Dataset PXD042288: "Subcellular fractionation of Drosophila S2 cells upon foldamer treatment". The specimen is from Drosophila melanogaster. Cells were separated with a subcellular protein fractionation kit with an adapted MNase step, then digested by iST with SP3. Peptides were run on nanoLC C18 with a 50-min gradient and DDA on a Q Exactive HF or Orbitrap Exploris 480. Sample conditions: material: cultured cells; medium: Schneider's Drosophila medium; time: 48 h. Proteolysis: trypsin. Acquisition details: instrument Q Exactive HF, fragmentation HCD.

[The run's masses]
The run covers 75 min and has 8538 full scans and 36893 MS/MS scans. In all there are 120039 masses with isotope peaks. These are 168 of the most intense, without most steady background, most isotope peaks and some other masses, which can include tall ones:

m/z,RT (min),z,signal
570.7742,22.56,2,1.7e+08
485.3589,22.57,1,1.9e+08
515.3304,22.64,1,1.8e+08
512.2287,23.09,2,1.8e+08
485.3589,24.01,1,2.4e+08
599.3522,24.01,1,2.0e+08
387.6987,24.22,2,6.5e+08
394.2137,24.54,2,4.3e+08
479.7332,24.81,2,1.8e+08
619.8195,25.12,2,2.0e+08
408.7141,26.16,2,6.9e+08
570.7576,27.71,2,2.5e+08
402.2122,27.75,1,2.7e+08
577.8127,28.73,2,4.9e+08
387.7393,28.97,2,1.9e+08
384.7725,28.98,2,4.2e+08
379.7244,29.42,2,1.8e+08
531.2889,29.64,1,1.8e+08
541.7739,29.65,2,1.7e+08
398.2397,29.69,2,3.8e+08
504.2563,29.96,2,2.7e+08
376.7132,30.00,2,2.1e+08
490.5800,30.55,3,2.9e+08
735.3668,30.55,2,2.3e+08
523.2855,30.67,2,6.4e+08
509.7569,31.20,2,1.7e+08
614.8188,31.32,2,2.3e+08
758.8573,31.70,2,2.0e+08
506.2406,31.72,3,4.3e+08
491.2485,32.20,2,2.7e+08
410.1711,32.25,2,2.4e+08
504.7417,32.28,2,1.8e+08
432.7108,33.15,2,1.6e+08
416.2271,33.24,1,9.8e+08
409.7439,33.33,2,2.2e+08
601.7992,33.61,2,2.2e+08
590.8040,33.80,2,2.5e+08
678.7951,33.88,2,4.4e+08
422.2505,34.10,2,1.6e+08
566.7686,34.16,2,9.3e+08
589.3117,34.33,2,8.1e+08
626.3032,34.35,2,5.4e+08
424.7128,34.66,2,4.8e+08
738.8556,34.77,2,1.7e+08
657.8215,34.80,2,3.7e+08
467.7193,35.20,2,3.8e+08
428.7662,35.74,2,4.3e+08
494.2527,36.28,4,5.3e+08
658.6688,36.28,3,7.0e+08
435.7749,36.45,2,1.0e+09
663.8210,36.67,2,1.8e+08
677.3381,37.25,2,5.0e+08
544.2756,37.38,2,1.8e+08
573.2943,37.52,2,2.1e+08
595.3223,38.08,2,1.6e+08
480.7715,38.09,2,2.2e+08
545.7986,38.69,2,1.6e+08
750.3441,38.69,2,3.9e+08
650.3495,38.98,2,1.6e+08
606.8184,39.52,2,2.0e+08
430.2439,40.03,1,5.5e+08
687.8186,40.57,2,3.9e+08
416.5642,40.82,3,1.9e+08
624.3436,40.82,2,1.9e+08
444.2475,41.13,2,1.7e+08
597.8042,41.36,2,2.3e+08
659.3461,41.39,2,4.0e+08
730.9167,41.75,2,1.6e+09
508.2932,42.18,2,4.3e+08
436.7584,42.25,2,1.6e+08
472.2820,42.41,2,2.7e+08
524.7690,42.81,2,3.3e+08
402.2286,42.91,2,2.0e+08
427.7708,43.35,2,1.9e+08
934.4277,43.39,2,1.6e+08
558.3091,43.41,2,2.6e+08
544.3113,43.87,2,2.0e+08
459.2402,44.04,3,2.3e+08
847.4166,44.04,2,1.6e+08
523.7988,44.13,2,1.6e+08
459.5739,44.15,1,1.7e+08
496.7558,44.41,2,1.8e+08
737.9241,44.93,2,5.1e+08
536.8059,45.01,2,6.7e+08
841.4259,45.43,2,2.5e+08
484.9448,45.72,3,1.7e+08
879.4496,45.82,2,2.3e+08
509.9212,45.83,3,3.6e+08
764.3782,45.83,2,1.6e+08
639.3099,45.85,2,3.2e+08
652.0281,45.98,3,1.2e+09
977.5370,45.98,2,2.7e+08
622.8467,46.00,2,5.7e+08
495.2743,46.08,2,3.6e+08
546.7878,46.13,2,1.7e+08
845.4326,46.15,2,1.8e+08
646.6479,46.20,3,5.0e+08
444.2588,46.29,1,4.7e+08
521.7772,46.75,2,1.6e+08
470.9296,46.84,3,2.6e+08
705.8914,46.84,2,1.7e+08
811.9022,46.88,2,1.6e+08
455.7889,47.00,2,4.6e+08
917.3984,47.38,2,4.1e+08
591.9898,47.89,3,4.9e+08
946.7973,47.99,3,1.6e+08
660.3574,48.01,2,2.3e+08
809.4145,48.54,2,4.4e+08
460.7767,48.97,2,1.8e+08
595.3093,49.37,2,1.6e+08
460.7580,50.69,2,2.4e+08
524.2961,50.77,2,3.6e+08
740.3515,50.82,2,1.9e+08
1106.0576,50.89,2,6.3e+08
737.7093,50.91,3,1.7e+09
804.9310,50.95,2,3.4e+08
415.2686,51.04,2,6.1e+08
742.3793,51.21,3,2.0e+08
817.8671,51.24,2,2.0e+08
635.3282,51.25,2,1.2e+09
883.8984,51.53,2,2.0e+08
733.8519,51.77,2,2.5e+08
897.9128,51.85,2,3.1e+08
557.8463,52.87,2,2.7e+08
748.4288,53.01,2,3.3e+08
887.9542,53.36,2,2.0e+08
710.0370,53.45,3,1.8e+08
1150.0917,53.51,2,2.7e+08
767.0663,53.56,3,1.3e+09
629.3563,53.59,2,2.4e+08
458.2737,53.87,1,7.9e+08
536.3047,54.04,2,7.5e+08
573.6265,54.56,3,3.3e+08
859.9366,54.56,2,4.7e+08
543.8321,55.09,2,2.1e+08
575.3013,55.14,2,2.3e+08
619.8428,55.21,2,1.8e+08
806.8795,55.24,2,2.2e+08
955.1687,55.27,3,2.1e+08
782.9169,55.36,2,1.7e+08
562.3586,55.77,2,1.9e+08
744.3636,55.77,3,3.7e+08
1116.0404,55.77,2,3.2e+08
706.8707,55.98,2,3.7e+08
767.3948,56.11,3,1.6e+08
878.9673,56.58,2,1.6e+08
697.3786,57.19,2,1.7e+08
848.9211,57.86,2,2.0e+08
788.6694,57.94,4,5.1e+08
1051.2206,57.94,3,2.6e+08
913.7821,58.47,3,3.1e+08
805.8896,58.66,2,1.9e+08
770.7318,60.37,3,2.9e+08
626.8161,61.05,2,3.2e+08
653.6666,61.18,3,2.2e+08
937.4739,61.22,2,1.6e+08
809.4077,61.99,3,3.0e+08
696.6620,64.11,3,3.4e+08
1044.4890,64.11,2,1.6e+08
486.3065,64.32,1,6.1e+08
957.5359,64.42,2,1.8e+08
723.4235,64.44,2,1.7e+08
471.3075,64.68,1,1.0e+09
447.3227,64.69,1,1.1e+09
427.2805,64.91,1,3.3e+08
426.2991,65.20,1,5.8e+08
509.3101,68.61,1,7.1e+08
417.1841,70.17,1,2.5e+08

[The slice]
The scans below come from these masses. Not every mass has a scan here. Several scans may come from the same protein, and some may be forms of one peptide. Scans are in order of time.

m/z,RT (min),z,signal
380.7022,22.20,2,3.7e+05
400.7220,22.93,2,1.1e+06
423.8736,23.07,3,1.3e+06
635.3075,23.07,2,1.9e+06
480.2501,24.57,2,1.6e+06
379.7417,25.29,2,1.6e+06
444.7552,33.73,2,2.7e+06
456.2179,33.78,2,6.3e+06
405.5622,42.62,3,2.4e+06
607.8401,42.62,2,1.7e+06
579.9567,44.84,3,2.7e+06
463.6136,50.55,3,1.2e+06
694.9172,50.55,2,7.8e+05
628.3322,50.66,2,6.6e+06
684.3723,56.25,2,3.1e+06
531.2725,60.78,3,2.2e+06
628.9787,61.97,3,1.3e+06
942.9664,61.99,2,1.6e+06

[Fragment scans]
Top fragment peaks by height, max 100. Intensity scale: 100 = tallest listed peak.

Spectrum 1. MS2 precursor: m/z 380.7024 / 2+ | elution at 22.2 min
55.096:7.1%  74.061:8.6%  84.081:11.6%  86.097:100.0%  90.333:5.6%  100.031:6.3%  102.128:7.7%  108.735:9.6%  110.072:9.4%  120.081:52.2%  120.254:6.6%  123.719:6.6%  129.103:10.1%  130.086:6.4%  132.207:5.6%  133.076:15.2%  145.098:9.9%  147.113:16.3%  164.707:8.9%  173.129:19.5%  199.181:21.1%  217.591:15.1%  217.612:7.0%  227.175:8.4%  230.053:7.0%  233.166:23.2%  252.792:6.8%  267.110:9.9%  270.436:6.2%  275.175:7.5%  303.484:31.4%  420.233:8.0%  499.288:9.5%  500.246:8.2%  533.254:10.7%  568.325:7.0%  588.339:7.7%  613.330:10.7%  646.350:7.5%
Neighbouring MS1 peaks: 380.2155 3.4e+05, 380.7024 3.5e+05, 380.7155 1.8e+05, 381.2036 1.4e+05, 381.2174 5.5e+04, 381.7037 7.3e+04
Likeliest peptide: not identified

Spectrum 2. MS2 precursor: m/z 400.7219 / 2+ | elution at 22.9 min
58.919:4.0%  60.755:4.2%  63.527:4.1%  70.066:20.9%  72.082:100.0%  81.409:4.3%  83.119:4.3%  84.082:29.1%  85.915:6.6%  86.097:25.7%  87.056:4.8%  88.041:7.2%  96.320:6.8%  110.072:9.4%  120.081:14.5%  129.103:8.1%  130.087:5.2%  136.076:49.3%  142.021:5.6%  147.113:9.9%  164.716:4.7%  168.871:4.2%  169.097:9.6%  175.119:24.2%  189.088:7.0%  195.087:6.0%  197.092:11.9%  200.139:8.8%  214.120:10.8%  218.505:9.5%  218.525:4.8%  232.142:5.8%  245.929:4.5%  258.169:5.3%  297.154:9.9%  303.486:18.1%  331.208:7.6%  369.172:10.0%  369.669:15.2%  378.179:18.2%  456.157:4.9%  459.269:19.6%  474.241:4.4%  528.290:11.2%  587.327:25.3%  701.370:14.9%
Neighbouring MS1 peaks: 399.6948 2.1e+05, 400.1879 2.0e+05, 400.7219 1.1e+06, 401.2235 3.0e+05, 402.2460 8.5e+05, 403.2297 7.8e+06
Likeliest peptide: VNGANGIR
Certainty: leaning, 70%
Other possibilities: something else (doubtful, 30%)
Peak identities: 72.082 is immonium V; 86.097 is immonium L/I; 87.056 is immonium N; 175.119 is y1+; 197.092 is b2-NH3+; 214.120 is b2+; 459.269 is y4+; 587.327 is y6+; 701.370 is y7+

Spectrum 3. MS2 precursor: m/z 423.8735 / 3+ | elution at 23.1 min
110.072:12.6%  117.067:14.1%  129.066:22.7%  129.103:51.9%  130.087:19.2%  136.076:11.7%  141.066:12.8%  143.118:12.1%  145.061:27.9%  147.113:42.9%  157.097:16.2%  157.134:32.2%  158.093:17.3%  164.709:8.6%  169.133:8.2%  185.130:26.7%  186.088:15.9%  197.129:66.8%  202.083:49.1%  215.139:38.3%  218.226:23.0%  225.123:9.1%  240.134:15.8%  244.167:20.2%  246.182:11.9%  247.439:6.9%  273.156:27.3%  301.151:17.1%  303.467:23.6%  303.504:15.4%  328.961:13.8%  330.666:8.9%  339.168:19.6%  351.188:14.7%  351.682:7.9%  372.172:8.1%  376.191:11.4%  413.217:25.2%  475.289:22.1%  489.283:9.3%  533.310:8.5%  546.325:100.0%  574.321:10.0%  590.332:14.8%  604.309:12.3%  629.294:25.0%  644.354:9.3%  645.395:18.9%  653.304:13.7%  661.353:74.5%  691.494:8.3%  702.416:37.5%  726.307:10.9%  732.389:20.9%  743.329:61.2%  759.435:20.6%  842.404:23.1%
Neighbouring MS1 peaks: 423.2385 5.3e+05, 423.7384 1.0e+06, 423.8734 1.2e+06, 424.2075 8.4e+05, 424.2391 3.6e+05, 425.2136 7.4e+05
Likeliest peptide: EINAVNSEHEK
Certainty: confident, 99%
Peak identities: 110.072 is immonium H; 129.103 is y1-H2O+; 130.087 is y1-NH3+; 147.113 is y1+; 215.139 is a2+; 225.123 is b2-H2O+; 301.151 is internal-VNS; 339.168 is b3-H2O+; 372.172 is y6++; 413.217 is y3+; 629.294 is y5+; 726.307 is y6-NH3+; 743.329 is y6+; 842.404 is y7+

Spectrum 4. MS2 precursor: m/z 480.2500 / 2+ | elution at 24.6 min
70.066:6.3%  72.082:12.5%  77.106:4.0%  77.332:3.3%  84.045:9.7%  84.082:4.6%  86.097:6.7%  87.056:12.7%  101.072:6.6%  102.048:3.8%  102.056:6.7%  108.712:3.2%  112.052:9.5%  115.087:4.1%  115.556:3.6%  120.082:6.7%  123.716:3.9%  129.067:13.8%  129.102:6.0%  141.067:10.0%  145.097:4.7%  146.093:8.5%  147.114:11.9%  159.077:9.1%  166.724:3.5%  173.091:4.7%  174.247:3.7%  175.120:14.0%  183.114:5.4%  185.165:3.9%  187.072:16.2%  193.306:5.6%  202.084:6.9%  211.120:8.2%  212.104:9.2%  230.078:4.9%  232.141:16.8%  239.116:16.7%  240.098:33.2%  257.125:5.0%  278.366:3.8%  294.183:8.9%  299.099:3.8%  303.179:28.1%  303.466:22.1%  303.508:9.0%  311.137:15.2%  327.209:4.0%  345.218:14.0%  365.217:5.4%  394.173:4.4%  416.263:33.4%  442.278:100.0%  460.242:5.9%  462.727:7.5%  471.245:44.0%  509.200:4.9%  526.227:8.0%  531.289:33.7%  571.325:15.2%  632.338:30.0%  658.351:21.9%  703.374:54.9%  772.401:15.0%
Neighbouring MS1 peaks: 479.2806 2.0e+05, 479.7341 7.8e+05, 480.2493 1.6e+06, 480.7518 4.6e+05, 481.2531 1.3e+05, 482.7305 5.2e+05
Likeliest peptide: QQATDIAGR
Certainty: confident, 99%
Peak identities: 84.045 is immonium Q-NH3; 86.097 is immonium L/I; 101.072 is a1+; 129.067 is internal-AG; 145.097 is internal-AT-CO; 173.091 is internal-AT; 175.120 is y1+; 232.141 is y2+; 239.116 is b2-H2O+; 240.098 is b2-NH3+; 257.125 is b2+; 303.179 is y3+; 311.137 is b3-NH3+; 416.263 is y4+; 471.245 is precursor-H2O++; 526.227 is b5-H2O+; 531.289 is y5+; 632.338 is y6+; 703.374 is y7+
Likely interfering peptide: ADNSEPLGR (2+), giving 187.072 is b2+; 442.278 is y4+; 571.325 is y5+; 658.351 is y6+; 772.401 is y7+

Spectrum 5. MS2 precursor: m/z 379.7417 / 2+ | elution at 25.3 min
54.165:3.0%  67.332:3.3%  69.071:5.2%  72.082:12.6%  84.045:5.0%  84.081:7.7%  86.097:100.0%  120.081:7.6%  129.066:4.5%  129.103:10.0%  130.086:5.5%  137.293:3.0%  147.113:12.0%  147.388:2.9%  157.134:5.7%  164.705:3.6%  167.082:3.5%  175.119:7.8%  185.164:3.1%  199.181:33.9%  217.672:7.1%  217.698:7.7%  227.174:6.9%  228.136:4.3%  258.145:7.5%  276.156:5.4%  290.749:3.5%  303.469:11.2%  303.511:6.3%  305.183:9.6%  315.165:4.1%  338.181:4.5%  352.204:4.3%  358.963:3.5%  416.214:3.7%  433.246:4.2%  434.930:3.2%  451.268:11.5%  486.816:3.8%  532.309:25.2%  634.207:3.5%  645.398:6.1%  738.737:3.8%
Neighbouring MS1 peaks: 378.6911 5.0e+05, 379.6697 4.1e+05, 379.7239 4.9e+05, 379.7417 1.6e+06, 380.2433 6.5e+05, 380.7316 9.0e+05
Likeliest peptide: IIVQSAK
Certainty: confident, 98%
Peak identities: 72.082 is immonium V; 84.045 is immonium Q-NH3; 84.081 is immonium K-NH3; 86.097 is immonium L/I; 129.103 is y1-H2O+; 130.086 is y1-NH3+; 147.113 is y1+; 199.181 is a2+; 227.174 is b2+; 228.136 is internal-VQ; 258.145 is y5-NH3++; 305.183 is y3+; 315.165 is internal-VQS; 416.214 is y4-NH3+; 433.246 is y4+; 532.309 is y5+; 645.398 is y6+

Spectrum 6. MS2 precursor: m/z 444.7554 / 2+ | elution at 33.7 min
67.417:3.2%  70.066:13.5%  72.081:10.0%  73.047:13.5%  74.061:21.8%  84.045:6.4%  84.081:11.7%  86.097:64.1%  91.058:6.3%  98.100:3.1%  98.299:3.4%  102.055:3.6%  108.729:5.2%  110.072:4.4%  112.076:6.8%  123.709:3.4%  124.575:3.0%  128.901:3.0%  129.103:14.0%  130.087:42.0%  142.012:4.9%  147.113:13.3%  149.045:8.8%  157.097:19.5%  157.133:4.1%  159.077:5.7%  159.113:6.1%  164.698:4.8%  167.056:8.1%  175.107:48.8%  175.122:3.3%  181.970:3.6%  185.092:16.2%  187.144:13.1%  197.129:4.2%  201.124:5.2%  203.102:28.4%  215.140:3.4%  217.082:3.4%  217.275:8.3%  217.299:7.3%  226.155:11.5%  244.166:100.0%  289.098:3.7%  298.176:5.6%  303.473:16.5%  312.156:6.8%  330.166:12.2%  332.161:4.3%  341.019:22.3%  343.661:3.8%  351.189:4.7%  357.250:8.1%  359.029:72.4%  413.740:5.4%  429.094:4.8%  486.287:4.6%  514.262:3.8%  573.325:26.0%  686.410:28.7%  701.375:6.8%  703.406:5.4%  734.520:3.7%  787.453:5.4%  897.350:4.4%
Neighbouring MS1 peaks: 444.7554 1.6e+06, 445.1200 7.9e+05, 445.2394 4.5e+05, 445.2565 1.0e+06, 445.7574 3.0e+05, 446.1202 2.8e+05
Likeliest peptide: TTLSEIPK
Certainty: confident, 99%
Peak identities: 70.066 is immonium P; 74.061 is a1+; 84.045 is immonium E-H2O; 84.081 is immonium K-NH3; 86.097 is immonium L/I; 102.055 is immonium E; 129.103 is y1-H2O+; 130.087 is y1-NH3+; 147.113 is y1+; 175.107 is a2+; 185.092 is b2-H2O+; 187.144 is internal-TL-CO; 197.129 is internal-TL-H2O; 201.124 is internal-LS; 203.102 is b2+; 215.140 is internal-TL; 217.082 is internal-SE; 226.155 is y2-H2O+; 244.166 is y2+; 298.176 is b3-H2O+; 312.156 is internal-LSE-H2O; 330.166 is internal-LSE; 357.250 is y3+; 486.287 is y4+; 573.325 is y5+; 686.410 is y6+; 787.453 is y7+

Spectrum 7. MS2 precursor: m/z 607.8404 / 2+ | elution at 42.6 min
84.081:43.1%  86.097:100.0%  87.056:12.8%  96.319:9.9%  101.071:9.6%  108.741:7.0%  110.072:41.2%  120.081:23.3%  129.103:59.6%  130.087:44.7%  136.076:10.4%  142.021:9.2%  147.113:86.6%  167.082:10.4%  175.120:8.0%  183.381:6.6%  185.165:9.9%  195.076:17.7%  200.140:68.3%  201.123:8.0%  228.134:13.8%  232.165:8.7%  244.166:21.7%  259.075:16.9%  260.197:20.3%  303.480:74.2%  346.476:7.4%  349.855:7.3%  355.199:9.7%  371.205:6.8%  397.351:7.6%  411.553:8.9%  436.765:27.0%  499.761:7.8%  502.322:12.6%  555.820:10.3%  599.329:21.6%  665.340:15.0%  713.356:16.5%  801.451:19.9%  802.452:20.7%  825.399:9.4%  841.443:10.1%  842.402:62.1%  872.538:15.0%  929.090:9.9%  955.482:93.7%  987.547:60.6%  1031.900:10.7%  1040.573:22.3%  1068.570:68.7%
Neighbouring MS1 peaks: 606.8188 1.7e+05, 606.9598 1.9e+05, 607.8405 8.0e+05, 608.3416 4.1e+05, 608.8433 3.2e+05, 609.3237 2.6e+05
Likeliest peptide: NIDVRDELLK
Certainty: confident, 98%
Peak identities: 84.081 is immonium K-NH3; 86.097 is immonium L/I; 87.056 is a1+; 129.103 is y1-H2O+; 130.087 is y1-NH3+; 147.113 is y1+; 200.140 is a2+; 228.134 is b2+; 260.197 is y2+; 371.205 is internal-DVR; 436.765 is y7++; 502.322 is y4+; 599.329 is precursor-NH3++; 713.356 is b6+; 842.402 is b7+; 955.482 is b8+; 987.547 is y8+; 1040.573 is a9+; 1068.570 is b9+

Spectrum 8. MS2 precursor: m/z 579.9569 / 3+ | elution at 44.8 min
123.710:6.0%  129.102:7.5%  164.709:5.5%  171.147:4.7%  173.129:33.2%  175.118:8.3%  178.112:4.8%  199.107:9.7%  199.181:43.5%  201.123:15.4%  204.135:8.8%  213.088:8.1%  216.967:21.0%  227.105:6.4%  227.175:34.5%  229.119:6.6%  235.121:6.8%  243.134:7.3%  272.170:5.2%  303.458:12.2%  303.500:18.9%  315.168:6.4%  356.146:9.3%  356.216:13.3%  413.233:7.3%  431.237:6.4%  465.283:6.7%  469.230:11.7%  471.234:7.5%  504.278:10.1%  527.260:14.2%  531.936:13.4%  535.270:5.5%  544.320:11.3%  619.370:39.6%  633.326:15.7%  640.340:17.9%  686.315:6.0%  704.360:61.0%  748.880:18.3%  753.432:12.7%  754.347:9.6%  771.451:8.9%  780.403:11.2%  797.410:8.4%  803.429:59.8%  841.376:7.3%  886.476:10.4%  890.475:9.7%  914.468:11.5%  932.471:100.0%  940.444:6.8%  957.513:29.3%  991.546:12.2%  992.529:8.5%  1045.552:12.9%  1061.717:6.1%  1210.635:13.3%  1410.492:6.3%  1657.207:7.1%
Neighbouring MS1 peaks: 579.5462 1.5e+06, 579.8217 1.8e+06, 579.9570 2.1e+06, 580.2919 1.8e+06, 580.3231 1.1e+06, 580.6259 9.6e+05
Likeliest peptide: SGPDNYLTHLIGHEGK
Certainty: fairly confident, 90%
Peak identities: 129.102 is y1-H2O+; 204.135 is y2+; 227.105 is y4-NH3++; 315.168 is y3-H2O+; 527.260 is y5+; 640.340 is y6+; 748.880 is y13++; 753.432 is y7+; 797.410 is y14++; 890.475 is y8+; 991.546 is y9+

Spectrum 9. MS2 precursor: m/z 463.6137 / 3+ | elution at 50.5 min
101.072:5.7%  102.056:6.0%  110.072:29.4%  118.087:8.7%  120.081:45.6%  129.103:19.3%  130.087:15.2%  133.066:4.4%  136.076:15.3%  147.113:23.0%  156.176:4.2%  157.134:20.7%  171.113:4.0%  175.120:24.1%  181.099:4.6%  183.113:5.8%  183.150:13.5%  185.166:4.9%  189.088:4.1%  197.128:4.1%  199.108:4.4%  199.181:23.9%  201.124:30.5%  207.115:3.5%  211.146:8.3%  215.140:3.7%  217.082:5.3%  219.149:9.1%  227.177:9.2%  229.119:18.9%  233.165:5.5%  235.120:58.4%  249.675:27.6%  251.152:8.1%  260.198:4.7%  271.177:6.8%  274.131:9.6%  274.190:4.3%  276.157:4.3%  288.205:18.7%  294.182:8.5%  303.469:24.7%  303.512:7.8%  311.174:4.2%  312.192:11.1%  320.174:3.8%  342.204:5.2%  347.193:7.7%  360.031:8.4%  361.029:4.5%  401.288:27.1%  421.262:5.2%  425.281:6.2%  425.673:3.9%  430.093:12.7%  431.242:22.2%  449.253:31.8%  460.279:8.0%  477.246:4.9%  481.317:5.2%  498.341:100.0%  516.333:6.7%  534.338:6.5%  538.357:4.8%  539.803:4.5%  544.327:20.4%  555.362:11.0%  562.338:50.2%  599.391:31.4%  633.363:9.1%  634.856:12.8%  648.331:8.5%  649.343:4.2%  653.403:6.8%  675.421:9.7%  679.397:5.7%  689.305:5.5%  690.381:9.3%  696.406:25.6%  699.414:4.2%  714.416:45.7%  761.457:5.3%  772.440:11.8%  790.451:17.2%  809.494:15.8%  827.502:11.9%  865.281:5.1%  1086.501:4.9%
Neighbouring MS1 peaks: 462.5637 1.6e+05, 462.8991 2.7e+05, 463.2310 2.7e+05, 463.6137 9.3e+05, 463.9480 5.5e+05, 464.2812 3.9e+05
Likeliest peptide: HPTIILDTPILR
Certainty: confident, 99%
Peak identities: 110.072 is immonium H; 171.113 is internal-PT-CO; 175.120 is y1+; 181.099 is internal-PT-H2O; 183.150 is internal-PI-CO; 189.088 is internal-DT-CO; 197.128 is internal-TI-H2O; 199.108 is internal-PT; 199.181 is internal-II-CO; 201.124 is internal-LD-CO; 211.146 is internal-PI; 215.140 is internal-TI; 217.082 is internal-DT; 227.177 is internal-II; 229.119 is internal-LD; 235.120 is b2+; 249.675 is y4++; 271.177 is y2-NH3+; 288.205 is y2+; 294.182 is internal-PTI-H2O; 312.192 is internal-PTI; 342.204 is internal-ILD; 401.288 is y3+; 425.281 is internal-PTII; 431.242 is b4-H2O+; 449.253 is b4+; 481.317 is y4-NH3+; 498.341 is y4+; 544.327 is b5-H2O+; 562.338 is b5+; 599.391 is y5+; 675.421 is b6+; 696.406 is y6-H2O+; 714.416 is y6+; 772.440 is b7-H2O+; 790.451 is b7+; 809.494 is y7-H2O+; 827.502 is y7+

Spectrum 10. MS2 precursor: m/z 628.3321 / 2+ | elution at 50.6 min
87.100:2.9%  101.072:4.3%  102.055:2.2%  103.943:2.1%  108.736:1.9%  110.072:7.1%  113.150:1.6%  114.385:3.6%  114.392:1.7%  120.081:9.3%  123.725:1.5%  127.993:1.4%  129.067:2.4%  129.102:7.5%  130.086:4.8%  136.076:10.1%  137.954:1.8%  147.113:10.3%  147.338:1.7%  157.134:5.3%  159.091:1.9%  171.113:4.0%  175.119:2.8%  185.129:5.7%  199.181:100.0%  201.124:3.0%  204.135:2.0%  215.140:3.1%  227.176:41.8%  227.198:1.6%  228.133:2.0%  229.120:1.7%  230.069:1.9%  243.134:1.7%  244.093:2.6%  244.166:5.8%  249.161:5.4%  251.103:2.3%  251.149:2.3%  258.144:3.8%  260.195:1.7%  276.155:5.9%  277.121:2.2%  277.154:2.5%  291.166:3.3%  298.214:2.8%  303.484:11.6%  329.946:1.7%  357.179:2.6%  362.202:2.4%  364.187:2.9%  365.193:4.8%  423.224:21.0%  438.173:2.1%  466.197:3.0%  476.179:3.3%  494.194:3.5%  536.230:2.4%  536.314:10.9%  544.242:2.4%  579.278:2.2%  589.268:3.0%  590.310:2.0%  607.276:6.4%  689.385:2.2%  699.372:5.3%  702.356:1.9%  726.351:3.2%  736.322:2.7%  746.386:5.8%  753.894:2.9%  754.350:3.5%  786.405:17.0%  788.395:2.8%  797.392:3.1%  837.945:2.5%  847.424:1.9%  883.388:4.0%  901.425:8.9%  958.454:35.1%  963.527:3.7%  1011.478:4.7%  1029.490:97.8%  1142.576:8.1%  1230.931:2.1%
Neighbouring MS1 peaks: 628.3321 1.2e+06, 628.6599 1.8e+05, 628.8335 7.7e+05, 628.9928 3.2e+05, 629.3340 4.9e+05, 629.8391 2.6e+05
Likeliest peptide: LLAGDSYLFEK
Certainty: confident, 99%
Peak identities: 101.072 is internal-AG-CO; 102.055 is immonium E; 120.081 is immonium F; 129.067 is internal-AG; 129.102 is y1-H2O+; 130.086 is y1-NH3+; 136.076 is immonium Y; 147.113 is y1+; 157.134 is internal-LA-CO; 185.129 is internal-LA; 199.181 is a2+; 227.176 is b2+; 244.093 is internal-AGD; 249.161 is internal-YL-CO; 251.103 is internal-SY; 258.144 is y2-H2O+; 276.155 is y2+; 277.121 is internal-FE; 277.154 is internal-YL; 298.214 is b3+; 357.179 is internal-LAGD; 364.187 is internal-SYL; 423.224 is y3+; 536.314 is y4+; 699.372 is y5+; 786.405 is y6+; 901.425 is y7+; 958.454 is y8+; 1011.478 is y9-H2O+; 1029.490 is y9+; 1142.576 is y10+

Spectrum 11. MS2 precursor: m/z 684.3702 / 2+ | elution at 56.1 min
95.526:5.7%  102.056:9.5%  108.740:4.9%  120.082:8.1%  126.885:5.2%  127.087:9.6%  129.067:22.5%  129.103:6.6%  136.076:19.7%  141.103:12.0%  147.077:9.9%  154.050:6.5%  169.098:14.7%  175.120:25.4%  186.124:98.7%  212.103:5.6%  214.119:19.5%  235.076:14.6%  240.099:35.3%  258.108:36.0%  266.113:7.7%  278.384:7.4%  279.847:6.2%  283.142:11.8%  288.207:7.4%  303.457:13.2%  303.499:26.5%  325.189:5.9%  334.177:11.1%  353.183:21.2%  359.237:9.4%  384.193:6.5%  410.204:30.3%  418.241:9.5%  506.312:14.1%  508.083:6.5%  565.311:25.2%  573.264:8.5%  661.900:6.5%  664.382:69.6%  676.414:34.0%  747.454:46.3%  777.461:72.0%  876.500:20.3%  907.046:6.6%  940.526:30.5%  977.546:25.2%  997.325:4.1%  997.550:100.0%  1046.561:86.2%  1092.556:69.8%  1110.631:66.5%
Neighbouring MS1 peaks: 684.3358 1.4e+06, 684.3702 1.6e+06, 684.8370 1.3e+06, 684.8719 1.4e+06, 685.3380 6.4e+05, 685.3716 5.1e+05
Likeliest peptide: EQLGYIVFSGVR
Certainty: confident, 99%
Peak identities: 102.056 is a1+; 120.082 is immonium F; 136.076 is immonium Y; 175.120 is y1+; 240.099 is b2-H2O+; 258.108 is b2+; 334.177 is internal-LGY; 353.183 is b3-H2O+; 410.204 is b4-H2O+; 418.241 is y4+; 565.311 is y5+; 573.264 is b5-H2O+; 664.382 is y6+; 777.461 is y7+; 940.526 is y8+; 997.550 is y9+; 1110.631 is y10+

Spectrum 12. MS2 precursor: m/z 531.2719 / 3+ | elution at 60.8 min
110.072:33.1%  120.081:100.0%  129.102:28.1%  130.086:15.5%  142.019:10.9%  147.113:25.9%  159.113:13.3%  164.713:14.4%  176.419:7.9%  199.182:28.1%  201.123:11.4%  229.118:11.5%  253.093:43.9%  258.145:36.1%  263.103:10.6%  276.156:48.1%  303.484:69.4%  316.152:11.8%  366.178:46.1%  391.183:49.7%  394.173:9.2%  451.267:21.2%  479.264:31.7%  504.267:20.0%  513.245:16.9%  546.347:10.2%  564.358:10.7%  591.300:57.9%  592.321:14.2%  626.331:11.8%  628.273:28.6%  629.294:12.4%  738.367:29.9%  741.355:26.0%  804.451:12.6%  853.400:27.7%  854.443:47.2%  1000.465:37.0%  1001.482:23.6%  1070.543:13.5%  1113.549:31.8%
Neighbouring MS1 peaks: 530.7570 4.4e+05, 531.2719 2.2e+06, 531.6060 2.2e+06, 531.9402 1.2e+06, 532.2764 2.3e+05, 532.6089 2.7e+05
Likeliest peptide: LLDHLFDFSIDEK
Certainty: confident, 99%
Peak identities: 110.072 is immonium H; 120.081 is immonium F; 129.102 is y1-H2O+; 130.086 is y1-NH3+; 147.113 is y1+; 199.182 is a2+; 201.123 is internal-SI; 229.118 is internal-LD; 253.093 is internal-DH; 258.145 is y2-H2O+; 263.103 is internal-FD; 276.156 is y2+; 316.152 is internal-SID; 366.178 is internal-LDH; 391.183 is y3+; 451.267 is a4+; 479.264 is b4+; 504.267 is y4+; 513.245 is internal-DHLF; 591.300 is y5+; 738.367 is y6+; 853.400 is y7+; 854.443 is b7+; 1000.465 is y8+; 1113.549 is y9+

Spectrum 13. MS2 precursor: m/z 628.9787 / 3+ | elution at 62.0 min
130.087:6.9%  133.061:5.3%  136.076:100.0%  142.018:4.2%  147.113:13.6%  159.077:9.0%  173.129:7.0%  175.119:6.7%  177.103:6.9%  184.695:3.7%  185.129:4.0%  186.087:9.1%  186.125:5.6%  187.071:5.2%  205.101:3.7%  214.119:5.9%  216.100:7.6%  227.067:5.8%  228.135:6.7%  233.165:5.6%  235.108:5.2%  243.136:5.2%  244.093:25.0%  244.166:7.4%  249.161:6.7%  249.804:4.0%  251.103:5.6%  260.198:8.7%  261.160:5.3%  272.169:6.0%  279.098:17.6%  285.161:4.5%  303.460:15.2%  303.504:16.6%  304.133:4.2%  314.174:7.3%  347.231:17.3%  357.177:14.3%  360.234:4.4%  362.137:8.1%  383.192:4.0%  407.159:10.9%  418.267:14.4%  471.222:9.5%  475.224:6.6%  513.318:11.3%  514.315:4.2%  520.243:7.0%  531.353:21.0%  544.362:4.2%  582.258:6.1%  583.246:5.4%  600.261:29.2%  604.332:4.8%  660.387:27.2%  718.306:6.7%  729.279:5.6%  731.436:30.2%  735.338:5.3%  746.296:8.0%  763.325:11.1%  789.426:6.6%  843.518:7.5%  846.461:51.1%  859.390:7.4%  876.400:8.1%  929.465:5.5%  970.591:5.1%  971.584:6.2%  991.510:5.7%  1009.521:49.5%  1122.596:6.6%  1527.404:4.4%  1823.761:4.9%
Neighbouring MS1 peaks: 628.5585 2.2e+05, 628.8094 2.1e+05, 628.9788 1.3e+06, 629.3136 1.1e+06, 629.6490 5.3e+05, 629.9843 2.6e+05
Likeliest peptide: DQLNEYLYDAELASLK
Certainty: confident, 99%
Peak identities: 130.087 is y1-NH3+; 136.076 is immonium Y; 147.113 is y1+; 159.077 is internal-AS; 185.129 is internal-LA; 187.071 is internal-DA; 216.100 is a2+; 227.067 is b2-NH3+; 228.135 is internal-LN; 243.136 is internal-EL; 244.093 is b2+; 251.103 is internal-YD-CO; 260.198 is y2+; 279.098 is internal-YD; 314.174 is internal-AEL; 347.231 is y3+; 357.177 is b3+; 407.159 is internal-NEY; 418.267 is y4+; 471.222 is b4+; 514.315 is y5-NH3+; 520.243 is internal-LNEY; 531.353 is y5+; 582.258 is b5-H2O+; 583.246 is b5-NH3+; 600.261 is b5+; 660.387 is y6+; 731.436 is y7+; 746.296 is b6-NH3+; 763.325 is b6+; 846.461 is y8+; 859.390 is b7-NH3+; 876.400 is b7+; 991.510 is y9-H2O+; 1009.521 is y9+; 1122.596 is y10+

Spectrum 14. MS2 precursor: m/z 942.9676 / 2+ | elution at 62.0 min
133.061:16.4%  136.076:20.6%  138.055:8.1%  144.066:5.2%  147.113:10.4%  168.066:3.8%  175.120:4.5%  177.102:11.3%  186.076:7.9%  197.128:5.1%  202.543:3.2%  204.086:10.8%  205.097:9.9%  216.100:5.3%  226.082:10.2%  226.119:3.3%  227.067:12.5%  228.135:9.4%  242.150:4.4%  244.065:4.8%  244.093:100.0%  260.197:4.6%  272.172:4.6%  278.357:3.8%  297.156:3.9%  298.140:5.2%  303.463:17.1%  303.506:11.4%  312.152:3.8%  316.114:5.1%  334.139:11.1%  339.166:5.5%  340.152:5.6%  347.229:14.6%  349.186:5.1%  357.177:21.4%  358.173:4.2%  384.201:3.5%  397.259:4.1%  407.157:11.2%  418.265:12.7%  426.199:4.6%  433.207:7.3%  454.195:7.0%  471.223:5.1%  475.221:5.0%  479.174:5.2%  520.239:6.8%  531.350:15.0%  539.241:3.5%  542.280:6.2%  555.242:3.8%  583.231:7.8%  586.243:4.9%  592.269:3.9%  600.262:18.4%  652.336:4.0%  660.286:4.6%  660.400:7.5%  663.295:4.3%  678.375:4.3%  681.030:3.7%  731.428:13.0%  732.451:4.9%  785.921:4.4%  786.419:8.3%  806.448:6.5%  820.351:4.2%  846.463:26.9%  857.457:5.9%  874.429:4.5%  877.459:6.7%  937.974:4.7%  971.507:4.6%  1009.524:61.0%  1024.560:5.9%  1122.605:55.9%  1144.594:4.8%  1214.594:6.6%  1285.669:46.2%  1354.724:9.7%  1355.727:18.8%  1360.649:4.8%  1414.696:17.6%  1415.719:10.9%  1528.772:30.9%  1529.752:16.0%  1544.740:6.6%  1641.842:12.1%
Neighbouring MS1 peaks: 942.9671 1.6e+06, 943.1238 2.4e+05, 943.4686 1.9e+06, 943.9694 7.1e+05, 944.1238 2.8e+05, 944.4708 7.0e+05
Same neutral mass as scan 13, in a different charge state and at about the same time. Recurring here: scan 13's y3+, y4+, y5+, y6+, y7+, y8+, y9+ and y10+.
Likeliest peptide: DQLNEYLYDAELASLK
Certainty: confident, 99%
Peak identities: 136.076 is immonium Y; 147.113 is y1+; 216.100 is a2+; 226.082 is b2-H2O+; 227.067 is b2-NH3+; 228.135 is internal-LN; 242.150 is internal-QL; 244.093 is b2+; 260.197 is y2+; 316.114 is internal-DAE; 339.166 is b3-H2O+; 340.152 is b3-NH3+; 347.229 is y3+; 357.177 is b3+; 407.157 is internal-NEY; 418.265 is y4+; 454.195 is b4-NH3+; 471.223 is b4+; 479.174 is internal-YDAE; 520.239 is internal-LNEY; 531.350 is y5+; 555.242 is internal-YLYD; 583.231 is b5-NH3+; 600.262 is b5+; 660.400 is y6+; 731.428 is y7+; 846.463 is y8+; 1009.524 is y9+; 1122.605 is y10+; 1285.669 is y11+; 1414.696 is y12+; 1528.772 is y13+; 1641.842 is y14+

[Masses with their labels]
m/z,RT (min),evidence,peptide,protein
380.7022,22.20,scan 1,not assigned,-
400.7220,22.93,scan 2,VNGANGIR (uncertain),"Ide, if the peptide is right"
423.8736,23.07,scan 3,EINAVNSEHEK,Ide
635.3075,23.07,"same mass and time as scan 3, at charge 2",EINAVNSEHEK,Ide
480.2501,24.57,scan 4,QQATDIAGR,Ide
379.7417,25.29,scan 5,IIVQSAK,Ide
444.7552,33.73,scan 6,TTLSEIPK,Ide
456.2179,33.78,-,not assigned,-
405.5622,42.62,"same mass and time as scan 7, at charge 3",NIDVRDELLK,Ide
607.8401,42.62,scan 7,NIDVRDELLK,Ide
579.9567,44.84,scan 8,SGPDNYLTHLIGHEGK,Ide
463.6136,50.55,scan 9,HPTIILDTPILR,Ide
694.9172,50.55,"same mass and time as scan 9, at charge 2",HPTIILDTPILR,Ide
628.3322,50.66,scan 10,LLAGDSYLFEK,Ide
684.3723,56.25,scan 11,EQLGYIVFSGVR,Ide
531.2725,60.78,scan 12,LLDHLFDFSIDEK,Ide
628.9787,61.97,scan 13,DQLNEYLYDAELASLK,Ide
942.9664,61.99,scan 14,DQLNEYLYDAELASLK,Ide

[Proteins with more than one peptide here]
- Scans 3, 4, 5, 6, 7, 8, 9, 10, 11, 12, 13 and 14: 11 peptides of Insulin-degrading enzyme (Ide, P22817). These scans cover residues 155-165, 197-204, 207-216, 301-316, 520-531, 575-590, 618-630, 709-717, 745-755, 801-812 and 822-828 of its 990 residues. Scan 2 may belong here too.